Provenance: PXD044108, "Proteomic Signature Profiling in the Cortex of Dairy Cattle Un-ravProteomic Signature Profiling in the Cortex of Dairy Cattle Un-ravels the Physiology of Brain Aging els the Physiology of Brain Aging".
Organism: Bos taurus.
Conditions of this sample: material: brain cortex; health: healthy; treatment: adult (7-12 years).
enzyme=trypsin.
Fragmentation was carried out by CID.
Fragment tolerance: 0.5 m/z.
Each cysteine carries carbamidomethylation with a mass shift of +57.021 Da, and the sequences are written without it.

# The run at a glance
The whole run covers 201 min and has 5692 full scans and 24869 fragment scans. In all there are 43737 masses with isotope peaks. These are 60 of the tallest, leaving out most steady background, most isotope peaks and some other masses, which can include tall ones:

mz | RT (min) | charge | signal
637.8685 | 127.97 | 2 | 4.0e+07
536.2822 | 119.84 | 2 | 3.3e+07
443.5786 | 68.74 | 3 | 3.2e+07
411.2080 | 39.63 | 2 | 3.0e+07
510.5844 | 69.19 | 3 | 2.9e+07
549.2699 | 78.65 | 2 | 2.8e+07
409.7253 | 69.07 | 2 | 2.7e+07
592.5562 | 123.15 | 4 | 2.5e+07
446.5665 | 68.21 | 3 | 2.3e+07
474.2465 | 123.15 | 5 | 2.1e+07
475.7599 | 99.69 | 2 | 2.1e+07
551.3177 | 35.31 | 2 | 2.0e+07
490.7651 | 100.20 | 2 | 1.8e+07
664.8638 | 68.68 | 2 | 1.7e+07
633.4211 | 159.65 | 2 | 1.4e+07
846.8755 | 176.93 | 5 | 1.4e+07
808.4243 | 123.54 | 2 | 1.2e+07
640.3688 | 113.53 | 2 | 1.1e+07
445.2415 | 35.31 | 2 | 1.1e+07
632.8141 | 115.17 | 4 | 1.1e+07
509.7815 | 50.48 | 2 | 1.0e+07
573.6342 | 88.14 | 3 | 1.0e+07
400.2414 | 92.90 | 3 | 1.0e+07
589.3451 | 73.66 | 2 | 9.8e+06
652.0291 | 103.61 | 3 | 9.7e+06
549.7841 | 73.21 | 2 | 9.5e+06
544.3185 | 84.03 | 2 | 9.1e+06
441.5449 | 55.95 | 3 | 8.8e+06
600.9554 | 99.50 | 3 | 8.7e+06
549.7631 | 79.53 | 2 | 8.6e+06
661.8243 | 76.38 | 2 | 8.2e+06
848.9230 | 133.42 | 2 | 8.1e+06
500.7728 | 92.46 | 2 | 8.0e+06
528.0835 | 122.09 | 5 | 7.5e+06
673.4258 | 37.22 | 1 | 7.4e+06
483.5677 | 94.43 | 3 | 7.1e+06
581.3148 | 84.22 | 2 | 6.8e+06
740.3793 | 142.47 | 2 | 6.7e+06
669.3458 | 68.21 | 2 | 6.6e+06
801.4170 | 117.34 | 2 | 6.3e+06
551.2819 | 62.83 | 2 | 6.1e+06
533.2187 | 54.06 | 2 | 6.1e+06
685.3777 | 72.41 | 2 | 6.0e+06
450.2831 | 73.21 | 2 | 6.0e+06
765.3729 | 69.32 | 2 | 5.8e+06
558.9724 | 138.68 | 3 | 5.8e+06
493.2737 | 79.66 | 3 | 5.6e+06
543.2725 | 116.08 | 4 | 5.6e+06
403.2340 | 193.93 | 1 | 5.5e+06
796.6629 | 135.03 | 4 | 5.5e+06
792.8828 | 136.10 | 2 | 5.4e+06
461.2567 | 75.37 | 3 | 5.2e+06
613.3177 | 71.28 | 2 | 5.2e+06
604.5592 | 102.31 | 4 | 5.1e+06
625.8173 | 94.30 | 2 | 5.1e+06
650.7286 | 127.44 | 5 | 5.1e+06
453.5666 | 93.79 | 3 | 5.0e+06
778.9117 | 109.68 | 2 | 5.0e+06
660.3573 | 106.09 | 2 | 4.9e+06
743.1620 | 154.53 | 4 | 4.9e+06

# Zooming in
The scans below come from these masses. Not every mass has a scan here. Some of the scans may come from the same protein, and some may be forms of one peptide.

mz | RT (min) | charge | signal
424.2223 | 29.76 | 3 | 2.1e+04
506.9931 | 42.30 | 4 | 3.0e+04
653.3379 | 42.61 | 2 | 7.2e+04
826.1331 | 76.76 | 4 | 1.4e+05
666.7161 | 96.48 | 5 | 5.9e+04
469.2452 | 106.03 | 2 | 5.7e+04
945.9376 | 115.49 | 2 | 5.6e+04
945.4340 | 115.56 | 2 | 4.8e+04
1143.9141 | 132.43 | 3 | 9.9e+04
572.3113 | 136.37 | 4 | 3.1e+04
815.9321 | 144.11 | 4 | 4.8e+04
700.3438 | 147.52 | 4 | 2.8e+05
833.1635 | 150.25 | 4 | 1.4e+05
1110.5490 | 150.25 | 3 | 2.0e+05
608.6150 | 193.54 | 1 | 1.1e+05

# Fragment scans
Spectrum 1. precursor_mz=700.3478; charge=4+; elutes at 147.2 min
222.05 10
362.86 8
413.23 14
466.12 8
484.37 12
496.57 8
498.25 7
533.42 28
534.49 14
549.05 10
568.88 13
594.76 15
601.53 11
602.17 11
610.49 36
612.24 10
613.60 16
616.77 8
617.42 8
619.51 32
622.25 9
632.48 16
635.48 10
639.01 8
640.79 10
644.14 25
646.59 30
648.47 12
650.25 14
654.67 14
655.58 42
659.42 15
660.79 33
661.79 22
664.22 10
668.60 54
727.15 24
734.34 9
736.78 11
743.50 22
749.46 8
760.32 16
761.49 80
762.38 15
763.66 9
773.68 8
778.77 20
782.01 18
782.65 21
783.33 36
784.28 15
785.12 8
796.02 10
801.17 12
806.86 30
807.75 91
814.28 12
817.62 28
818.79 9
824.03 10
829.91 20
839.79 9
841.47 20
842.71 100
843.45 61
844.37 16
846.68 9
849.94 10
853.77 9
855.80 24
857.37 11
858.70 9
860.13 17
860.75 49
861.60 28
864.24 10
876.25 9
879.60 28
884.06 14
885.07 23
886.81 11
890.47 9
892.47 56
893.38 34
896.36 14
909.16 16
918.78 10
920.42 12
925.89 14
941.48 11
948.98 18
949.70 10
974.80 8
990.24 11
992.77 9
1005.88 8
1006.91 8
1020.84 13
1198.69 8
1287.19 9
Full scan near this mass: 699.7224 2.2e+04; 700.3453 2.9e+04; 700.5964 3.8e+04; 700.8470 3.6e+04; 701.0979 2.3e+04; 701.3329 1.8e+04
Peak annotations: nothing assigned
ID: not identified

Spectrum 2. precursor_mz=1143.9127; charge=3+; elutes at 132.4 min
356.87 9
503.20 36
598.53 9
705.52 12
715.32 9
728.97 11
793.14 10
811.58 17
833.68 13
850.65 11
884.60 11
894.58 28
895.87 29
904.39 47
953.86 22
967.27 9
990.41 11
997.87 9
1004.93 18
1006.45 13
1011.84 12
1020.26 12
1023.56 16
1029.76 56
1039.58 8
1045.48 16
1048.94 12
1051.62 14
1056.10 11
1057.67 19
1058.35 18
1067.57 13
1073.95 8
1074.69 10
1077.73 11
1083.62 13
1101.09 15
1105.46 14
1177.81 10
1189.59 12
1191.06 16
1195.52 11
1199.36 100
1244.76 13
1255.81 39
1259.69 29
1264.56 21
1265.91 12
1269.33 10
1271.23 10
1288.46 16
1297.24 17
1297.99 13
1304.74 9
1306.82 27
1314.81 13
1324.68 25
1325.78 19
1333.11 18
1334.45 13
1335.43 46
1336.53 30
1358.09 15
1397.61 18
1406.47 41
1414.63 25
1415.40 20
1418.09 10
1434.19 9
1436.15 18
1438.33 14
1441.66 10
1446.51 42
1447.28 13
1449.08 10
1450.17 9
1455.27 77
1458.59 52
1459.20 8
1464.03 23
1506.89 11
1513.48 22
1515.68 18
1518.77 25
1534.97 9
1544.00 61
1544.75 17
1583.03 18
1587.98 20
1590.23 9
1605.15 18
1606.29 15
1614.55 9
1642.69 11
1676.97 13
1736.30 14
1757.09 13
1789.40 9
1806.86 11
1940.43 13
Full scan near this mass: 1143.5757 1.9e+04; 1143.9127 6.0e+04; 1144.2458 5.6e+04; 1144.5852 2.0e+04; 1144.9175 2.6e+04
Peak annotations:
ion	m/z
y5	503.20
y9	1023.56
y11 +KL	1264.56
y16++	904.39
y17++ +V	953.86
y19++ +HA	1058.35
y22++ +GLI	1199.36
y23++ +I	1255.81
y24++ +T	1306.82
y25++ +G	1335.43
y27++ +SC	1458.59
y28++ +N	1515.68
y29++ +G	1544.00
y29+++	1029.76
b21++	1083.62
b26++	1406.47
b27++ +D	1464.03
y9-NH3	1006.45
b24-H2O++	1259.69
b27-H2O++	1455.27
ID: QTIGNSCGTIGLIHAVAN(deam)NQDKLEFEDGSVLK
Certainty: 0.40
Runners-up: QTIGN(deam)SCGTIGLIHAVANNQDKLEFEDGSVLK, 0.15; QTIGNSCGTIGLIHAVANN(deam)QDKLEFEDGSVLK, 0.10; Q(deam)TIGNSCGTIGLIHAVANNQDKLEFEDGSVLK, 0.10
Protein: Ubiquitin carboxyl-terminal hydrolase isozyme L1 (UCHL1, P23356), if the peptide is right

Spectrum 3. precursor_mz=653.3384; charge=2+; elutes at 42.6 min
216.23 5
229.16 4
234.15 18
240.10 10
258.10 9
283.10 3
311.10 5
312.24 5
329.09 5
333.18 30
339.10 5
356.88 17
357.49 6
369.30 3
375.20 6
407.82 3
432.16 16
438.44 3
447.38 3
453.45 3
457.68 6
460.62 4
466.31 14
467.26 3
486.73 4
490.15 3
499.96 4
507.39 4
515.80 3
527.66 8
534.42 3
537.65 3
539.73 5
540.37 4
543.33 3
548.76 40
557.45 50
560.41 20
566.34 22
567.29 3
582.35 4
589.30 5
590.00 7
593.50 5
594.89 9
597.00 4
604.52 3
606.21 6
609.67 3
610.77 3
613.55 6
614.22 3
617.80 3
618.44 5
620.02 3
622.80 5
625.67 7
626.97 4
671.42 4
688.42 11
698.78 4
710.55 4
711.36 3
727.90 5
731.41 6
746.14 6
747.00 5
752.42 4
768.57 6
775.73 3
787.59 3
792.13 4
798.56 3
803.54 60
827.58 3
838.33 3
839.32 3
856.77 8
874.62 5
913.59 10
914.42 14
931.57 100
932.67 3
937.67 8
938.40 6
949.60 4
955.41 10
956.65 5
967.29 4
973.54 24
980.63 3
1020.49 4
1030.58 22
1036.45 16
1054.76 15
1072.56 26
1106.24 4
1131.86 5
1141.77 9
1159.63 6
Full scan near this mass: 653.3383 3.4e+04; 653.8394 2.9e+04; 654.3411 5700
Peak annotations:
ion	m/z
y2 +SK	234.15
y3 +V	333.18
y4 +V	432.16
y5 +Q	560.41
y6 +Q	688.42
y7 +D	803.54
y8 +Q	931.57
y8++	466.31
y9 +V	1030.58
y10++ +T	566.34
b4	375.20
b6 +QD	618.44
b9 +QQV	973.54
b10 +V	1072.56
b11 +S	1159.63
y5-NH3	543.33
y6-NH3	671.42
y8-H2O	913.59
y8-NH3	914.42
y10-H2O++	557.45
b3-H2O	258.10
b9-H2O	955.41
y8 isotope	932.67
ID: SSTVQDQQVVSK
Certainty: 0.99
Protein: Wiskott-Aldrich syndrome protein family member (WASF3, E1BPY0)

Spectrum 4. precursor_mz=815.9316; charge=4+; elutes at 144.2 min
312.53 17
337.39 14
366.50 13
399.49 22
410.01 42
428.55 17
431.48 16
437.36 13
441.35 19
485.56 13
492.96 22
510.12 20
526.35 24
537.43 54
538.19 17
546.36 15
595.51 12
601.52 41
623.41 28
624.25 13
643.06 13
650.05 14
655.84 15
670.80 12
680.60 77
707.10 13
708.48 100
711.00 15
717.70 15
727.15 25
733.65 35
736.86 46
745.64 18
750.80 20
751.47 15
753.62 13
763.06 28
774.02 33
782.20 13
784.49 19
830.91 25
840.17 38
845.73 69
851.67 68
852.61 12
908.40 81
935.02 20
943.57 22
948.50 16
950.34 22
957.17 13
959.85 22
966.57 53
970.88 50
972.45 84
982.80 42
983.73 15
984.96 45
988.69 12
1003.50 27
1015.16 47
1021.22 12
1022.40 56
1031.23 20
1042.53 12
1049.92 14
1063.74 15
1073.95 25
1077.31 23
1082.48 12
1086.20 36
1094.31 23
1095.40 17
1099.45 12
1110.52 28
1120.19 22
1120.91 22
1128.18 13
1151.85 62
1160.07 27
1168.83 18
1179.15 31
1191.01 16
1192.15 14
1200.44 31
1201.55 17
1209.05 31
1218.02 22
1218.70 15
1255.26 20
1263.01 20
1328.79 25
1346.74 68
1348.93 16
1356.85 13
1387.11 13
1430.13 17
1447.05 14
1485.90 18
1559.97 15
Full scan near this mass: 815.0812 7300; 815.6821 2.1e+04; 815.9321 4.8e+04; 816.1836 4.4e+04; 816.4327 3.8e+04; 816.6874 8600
Peak annotations:
ion	m/z
y4	510.12
y5 +L	623.41
y8 +NHE	1003.50
y11 +ETL	1346.74
y19++	1094.31
y20++ +D	1151.85
b3 +LER	399.49
b5 +PV	595.51
b6 +I	708.48
b9++ +HID	537.43
b10++ +Q	601.52
b12++ +TG	680.60
b16++	908.40
b18++ +VE	1022.40
b26+++	1015.16
y11-H2O	1328.79
b19-H2O++	1063.74
b15++ or y22+++	851.67
y5 isotope	624.25
ID: LERPVIHIDQTGENVLVETLNHELYEAK as its M+1 isotope
Certainty: 0.50
Runners-up: LERPVIHIDQ(deam)TGENVLVETLNHELYEAK, 0.20; LERPVIHIDQTGEN(deam)VLVETLNHELYEAK, 0.15
Protein: Amine oxidase [flavin-containing] B (MAOB, P56560)

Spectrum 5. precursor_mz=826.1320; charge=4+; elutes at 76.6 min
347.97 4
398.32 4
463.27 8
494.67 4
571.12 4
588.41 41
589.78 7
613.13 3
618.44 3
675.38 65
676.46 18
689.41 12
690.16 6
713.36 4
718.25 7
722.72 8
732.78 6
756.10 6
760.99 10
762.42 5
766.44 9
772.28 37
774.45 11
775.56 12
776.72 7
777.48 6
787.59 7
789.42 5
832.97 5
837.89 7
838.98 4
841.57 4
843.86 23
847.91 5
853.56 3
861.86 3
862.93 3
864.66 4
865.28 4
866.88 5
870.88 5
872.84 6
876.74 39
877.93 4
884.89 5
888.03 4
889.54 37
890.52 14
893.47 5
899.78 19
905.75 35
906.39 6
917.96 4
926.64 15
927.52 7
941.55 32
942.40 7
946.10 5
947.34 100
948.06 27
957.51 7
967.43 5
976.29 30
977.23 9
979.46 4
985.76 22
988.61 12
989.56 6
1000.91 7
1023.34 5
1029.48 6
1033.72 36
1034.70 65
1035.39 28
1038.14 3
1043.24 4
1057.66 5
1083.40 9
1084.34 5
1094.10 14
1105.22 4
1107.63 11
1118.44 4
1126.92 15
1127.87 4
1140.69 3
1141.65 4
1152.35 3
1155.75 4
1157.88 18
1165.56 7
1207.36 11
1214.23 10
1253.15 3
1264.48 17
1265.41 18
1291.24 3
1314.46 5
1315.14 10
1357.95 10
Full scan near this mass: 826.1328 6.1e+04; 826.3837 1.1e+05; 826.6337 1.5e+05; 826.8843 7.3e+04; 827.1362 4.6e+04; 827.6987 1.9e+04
Peak annotations:
ion	m/z
y5	588.41
y6 +S	675.38
y7 +V	774.45
y8 +D	889.54
y9 +V	988.61
y26+++	947.34
y27+++ +D	985.76
y28+++ +F	1034.70
b4	463.27
b21++	1157.88
b21+++	772.28
b22++ +V	1207.36
b23++ +D	1264.48
b24+++ +V	876.74
b25++ +S	1357.95
b25+++	905.75
y18-H2O++	948.06
b10-NH3	1107.63
y6 isotope	676.46
y8 isotope	890.52
y9 isotope	989.56
ID: AEFDPGQDTYQHPPKDSSGQQVDVSPTSQR
Certainty: 0.90
Protein: Aconitate hydratase, mitochondrial (ACO2, P20004)

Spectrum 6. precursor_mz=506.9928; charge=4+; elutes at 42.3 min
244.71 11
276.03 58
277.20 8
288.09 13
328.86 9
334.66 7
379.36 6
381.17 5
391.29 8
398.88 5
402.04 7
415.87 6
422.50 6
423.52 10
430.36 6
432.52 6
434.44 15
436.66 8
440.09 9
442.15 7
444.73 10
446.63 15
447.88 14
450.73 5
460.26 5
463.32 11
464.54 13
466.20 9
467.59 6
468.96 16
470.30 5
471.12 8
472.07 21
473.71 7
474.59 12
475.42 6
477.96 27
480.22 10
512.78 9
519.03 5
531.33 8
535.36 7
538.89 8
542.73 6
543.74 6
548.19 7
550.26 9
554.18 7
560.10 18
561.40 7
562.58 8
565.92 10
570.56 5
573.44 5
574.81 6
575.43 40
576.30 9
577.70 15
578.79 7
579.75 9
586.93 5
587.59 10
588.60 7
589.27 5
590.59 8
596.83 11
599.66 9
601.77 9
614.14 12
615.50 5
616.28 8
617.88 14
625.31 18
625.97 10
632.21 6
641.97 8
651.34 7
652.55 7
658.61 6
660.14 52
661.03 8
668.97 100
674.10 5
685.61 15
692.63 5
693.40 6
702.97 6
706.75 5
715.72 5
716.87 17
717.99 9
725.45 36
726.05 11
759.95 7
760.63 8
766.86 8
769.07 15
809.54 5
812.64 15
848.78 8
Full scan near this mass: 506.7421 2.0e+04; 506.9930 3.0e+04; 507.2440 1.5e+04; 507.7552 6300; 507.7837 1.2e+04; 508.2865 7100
Peak annotations:
ion	m/z
y2 +TR	276.03
y3 +D	391.29
y5 +SP	575.43
b12++	596.83
b13++ +G	625.31
b14++ +S	668.97
b15++ +L	725.45
b16++ +S	769.07
y5 isotope	576.30
ID: LSQSAHHGASSEGSLSPDTR as its M+1 isotope
Certainty: 0.99
Protein: Wiskott-Aldrich syndrome protein family member (WASF3, E1BPY0)

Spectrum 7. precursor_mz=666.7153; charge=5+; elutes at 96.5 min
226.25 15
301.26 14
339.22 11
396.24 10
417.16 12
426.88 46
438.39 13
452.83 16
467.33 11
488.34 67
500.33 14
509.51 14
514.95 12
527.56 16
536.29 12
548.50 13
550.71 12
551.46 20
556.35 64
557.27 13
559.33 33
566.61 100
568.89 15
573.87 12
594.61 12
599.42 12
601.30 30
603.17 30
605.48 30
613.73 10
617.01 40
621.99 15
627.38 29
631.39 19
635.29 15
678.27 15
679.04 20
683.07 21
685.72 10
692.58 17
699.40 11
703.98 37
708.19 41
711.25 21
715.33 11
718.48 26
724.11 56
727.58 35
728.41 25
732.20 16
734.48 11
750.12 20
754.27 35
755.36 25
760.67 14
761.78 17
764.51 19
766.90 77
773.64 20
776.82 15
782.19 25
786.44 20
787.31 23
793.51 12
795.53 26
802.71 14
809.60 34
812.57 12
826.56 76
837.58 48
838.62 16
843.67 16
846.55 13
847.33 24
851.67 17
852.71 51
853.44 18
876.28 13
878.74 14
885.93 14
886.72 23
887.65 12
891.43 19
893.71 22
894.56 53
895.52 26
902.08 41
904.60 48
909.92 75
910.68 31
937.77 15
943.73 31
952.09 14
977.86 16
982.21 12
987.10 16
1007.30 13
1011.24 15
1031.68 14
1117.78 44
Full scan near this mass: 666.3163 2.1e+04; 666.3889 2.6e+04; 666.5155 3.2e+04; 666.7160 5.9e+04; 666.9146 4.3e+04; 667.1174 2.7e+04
Peak annotations:
ion	m/z
y3 +IER	417.16
y4 +A	488.34
y7 +N(deam)HL	853.44
y10++ +LKD	605.48
y18+++	724.11
b5	500.33
b16++	902.08
b18++ +AV	987.10
y5 or b6	601.30
ID: APESDTGDEEQDQERDAVFLKDN(deam)HLAIER as its M+1 isotope
Certainty: 0.55
Runners-up: APESDTGDEEQDQERDAVFLKDNHLAIER as its M+2 isotope, 0.25; APESDTGDEEQ(deam)DQERDAVFLKDNHLAIER as its M+1 isotope, 0.05
Protein: Erythrocyte membrane protein band 4.1 like 1 (EPB41L1, A0A3Q1MGI4)

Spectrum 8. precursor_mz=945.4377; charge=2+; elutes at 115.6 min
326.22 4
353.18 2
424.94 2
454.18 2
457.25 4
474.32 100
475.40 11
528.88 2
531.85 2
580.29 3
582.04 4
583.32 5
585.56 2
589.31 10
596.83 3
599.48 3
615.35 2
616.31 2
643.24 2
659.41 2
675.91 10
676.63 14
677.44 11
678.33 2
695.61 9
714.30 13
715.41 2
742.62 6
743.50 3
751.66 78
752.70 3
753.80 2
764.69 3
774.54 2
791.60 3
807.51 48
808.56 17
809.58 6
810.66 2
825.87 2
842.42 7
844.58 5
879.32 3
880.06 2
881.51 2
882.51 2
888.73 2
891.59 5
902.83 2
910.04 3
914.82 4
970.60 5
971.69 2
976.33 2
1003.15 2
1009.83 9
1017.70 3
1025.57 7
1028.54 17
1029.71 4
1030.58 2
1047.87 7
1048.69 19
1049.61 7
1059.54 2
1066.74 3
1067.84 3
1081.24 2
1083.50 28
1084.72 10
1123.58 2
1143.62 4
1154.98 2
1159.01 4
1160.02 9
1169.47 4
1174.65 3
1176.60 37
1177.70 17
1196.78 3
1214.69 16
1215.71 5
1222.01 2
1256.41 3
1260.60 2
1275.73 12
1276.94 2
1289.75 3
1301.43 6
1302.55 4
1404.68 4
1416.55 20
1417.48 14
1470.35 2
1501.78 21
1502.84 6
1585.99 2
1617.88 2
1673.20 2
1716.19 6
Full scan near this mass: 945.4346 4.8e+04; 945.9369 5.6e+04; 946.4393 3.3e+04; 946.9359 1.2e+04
Peak annotations:
ion	m/z
y4	474.32
y5 +D	589.31
y6 +S	676.63
y7 +M	807.51
y9 +QI	1048.69
y10 +Q	1176.60
y11 +V	1275.73
y12 +E	1404.68
y13 +P	1501.78
y13++	751.66
y15++ +AD	844.58
y16++ +M	910.04
b6	615.35
b7 +V	714.30
b8 +Q	842.42
b9 +Q	970.60
b10 +I	1083.50
b11 +M	1214.69
b13 +SD	1416.55
y4-NH3	457.25
y4 isotope	475.40
b7 isotope	715.41
y7 isotope	808.56
b9 isotope	971.69
y9 isotope	1049.61
y10 isotope	1177.70
b11 isotope	1215.71
b13 isotope	1417.48
y13 isotope	1502.84
ID: AMADPEVQQIMSDPAMR
Certainty: 0.99
Protein: Stress-induced-phosphoprotein 1 (STIP1, Q3ZBZ8)

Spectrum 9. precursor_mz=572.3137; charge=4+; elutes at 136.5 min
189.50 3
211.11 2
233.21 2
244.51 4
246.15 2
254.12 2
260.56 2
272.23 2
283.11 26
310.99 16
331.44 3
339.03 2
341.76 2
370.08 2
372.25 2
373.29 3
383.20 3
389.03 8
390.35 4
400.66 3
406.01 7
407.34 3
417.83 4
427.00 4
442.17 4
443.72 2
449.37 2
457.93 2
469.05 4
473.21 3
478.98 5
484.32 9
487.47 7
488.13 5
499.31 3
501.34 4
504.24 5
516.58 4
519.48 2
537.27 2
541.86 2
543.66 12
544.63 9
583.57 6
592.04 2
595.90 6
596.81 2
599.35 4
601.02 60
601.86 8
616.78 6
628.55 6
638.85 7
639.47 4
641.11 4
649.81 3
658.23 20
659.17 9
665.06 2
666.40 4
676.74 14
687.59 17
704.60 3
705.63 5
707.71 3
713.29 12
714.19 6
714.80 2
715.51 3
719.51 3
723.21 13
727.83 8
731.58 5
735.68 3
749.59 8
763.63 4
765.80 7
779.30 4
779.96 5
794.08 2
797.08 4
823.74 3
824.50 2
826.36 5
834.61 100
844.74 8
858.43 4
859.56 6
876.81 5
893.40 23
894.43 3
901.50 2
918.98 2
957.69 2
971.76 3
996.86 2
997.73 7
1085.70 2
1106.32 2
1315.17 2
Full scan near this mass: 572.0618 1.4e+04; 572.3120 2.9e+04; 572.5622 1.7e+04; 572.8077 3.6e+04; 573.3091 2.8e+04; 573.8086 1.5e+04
Peak annotations:
ion	m/z
y6	731.58
y11++	658.23
y15++	893.40
y17+++ +LK	676.74
b3 +MQL	373.29
b4 +K	501.34
b7 +PME	858.43
b9 +IN	1085.70
b4-NH3	484.32
b9++ or y9-H2O++	543.66
ID: MQLKPMEINPEMLN(deam)KVLTR
Certainty: 0.45
Runners-up: MQLKPMEINPEMLNKVLTR as its M+1 isotope, 0.30; MQLKPMEIN(deam)PEMLNKVLTR, 0.10
Protein: Ubiquitin carboxyl-terminal hydrolase isozyme L1 (UCHL1, P23356)

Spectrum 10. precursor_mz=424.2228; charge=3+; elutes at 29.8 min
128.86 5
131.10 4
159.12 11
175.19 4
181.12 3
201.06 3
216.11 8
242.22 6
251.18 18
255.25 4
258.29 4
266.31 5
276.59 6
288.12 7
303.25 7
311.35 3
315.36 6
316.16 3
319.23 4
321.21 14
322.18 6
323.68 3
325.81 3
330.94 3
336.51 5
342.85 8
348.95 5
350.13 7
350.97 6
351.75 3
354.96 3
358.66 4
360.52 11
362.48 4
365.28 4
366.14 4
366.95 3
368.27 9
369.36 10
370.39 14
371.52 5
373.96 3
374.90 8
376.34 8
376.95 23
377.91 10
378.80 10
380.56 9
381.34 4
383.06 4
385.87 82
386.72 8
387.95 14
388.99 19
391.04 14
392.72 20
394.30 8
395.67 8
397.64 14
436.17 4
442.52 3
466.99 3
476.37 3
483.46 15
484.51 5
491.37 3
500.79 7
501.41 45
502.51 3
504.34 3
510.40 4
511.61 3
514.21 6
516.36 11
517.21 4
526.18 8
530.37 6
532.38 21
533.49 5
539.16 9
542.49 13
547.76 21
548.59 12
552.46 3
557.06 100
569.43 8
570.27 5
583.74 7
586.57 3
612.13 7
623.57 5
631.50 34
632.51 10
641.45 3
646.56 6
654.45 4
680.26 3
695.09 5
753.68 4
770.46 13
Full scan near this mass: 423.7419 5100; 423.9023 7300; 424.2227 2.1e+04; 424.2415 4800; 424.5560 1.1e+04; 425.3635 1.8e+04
Peak annotations:
ion	m/z
y1 +R	175.19
y3 +GA	303.25
y5 +PT	501.41
y5++	251.18
y11++	557.06
b2 +SA	159.12
b7	641.45
b7++	321.21
b8 +E	770.46
b8++	385.87
b8-H2O++	376.95
y5 isotope	502.51
ID: SASRPAAEPTGAR
Certainty: 0.98
Protein: Family with sequence similarity 171 member A2 (FAM171A2, E1BNG6)

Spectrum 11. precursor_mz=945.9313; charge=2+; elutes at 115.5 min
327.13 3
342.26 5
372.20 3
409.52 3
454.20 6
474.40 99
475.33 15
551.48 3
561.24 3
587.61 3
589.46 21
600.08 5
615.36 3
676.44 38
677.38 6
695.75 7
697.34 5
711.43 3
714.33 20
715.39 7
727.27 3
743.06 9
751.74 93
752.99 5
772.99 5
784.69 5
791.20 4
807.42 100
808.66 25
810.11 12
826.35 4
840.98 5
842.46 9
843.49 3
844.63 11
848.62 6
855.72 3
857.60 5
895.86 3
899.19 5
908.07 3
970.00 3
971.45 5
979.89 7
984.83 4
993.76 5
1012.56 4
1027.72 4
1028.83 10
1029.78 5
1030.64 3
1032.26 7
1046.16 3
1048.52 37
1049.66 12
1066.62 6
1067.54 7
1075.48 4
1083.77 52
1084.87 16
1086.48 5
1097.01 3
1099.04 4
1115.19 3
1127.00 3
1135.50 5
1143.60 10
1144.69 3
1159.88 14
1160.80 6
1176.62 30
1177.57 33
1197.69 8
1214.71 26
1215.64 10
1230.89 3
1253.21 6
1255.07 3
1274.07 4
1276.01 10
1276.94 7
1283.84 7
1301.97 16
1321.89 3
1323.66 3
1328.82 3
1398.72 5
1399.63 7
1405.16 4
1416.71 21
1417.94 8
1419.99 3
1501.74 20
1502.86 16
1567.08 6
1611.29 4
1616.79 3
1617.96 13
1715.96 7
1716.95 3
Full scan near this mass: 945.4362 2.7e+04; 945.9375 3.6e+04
Peak annotations:
ion	m/z
y4	474.40
y5 +D	589.46
y6 +S	676.44
y7 +M	807.42
y9 +QI	1048.52
y10 +Q	1176.62
y11 +V	1276.01
y13 +PE	1501.74
y13++	751.74
y14 +D	1616.79
y15++ +A	844.63
b6	615.36
b7 +V	714.33
b8 +Q	842.46
b10 +QI	1083.77
b11 +M	1214.71
b13 +SD	1416.71
b16 +PAM	1715.96
b10-NH3	1066.62
b11-NH3	1197.69
b13-H2O	1398.72
b13-NH3	1399.63
y4 isotope	475.33
y6 isotope	677.38
b7 isotope	715.39
b8 isotope	843.49
y9 isotope	1049.66
b10 isotope	1084.87
b11 isotope	1215.64
y11 isotope	1276.94
y13 isotope	1502.86
b16 isotope	1716.95
ID: AMADPEVQQIMSDPAMR as its M+1 isotope
Certainty: 0.85
Protein: Stress-induced-phosphoprotein 1 (STIP1, Q3ZBZ8)

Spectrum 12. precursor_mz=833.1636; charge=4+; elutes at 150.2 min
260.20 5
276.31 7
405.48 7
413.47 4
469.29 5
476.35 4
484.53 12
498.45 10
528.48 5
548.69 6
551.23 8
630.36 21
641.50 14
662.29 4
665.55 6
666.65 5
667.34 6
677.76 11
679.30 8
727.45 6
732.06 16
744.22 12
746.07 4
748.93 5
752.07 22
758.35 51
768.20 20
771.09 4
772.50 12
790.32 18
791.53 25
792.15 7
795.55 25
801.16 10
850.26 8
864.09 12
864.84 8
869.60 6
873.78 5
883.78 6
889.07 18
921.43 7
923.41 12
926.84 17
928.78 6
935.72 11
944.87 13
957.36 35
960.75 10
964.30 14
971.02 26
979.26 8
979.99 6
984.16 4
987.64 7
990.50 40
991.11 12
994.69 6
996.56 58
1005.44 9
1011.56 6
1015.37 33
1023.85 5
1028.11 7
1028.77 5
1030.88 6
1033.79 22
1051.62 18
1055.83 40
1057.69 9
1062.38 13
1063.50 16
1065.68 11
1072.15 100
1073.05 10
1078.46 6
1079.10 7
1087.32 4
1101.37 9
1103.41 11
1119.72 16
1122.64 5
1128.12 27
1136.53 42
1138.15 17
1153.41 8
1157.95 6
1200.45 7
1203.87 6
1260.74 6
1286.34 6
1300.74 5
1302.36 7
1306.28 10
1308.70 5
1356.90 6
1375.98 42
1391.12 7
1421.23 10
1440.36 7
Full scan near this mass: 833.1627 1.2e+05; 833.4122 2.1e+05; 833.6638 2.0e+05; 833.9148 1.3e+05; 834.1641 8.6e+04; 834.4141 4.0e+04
Peak annotations:
ion	m/z
y6	727.45
y8 +DD	957.36
y11 +TAA	1200.45
y26+++	944.87
b5	498.45
b10	996.56
b12 +TY	1260.74
b16++	864.09
b20++	1065.68
b25++	1302.36
b26++ +F	1375.98
b19-H2O++	991.11
ID: MVIPGGIDVNTYLQKPSQGMTAADDFFQGTK
Certainty: 0.90
Protein: Dihydropyrimidinase-related protein 1 (CRMP1, A0AAA9TEG5)

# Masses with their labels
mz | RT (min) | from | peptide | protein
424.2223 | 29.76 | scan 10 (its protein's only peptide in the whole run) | SASRPAAEPTGAR | FAM171A2 (rests on one peptide)
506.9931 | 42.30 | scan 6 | LSQSAHHGASSEGSLSPDTR as its M+1 isotope | WASF3
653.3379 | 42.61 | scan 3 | SSTVQDQQVVSK | WASF3
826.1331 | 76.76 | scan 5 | AEFDPGQDTYQHPPKDSSGQQVDVSPTSQR | ACO2
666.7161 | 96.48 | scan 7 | APESDTGDEEQDQERDAVFLKDN(deam)HLAIER as its M+1 isotope (uncertain) | EPB41L1
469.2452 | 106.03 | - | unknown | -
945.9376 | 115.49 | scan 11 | AMADPEVQQIMSDPAMR as its M+1 isotope | STIP1
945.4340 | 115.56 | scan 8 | AMADPEVQQIMSDPAMR | STIP1
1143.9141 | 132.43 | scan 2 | QTIGNSCGTIGLIHAVAN(deam)NQDKLEFEDGSVLK (only a guess) | UCHL1, if the peptide is right
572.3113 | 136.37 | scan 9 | MQLKPMEINPEMLN(deam)KVLTR (uncertain) | UCHL1
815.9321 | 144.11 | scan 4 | LERPVIHIDQTGENVLVETLNHELYEAK as its M+1 isotope (modification uncertain) | MAOB
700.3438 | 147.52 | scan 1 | unknown | -
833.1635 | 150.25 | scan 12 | MVIPGGIDVNTYLQKPSQGMTAADDFFQGTK | CRMP1
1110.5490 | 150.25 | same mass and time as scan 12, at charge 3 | MVIPGGIDVNTYLQKPSQGMTAADDFFQGTK | CRMP1
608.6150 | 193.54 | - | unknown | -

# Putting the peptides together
- Scans 3 and 6: 2 peptides of Wiskott-Aldrich syndrome protein family member (WASF3, E1BPY0). These scans cover residues 103-114 and 220-239 of its 501 residues.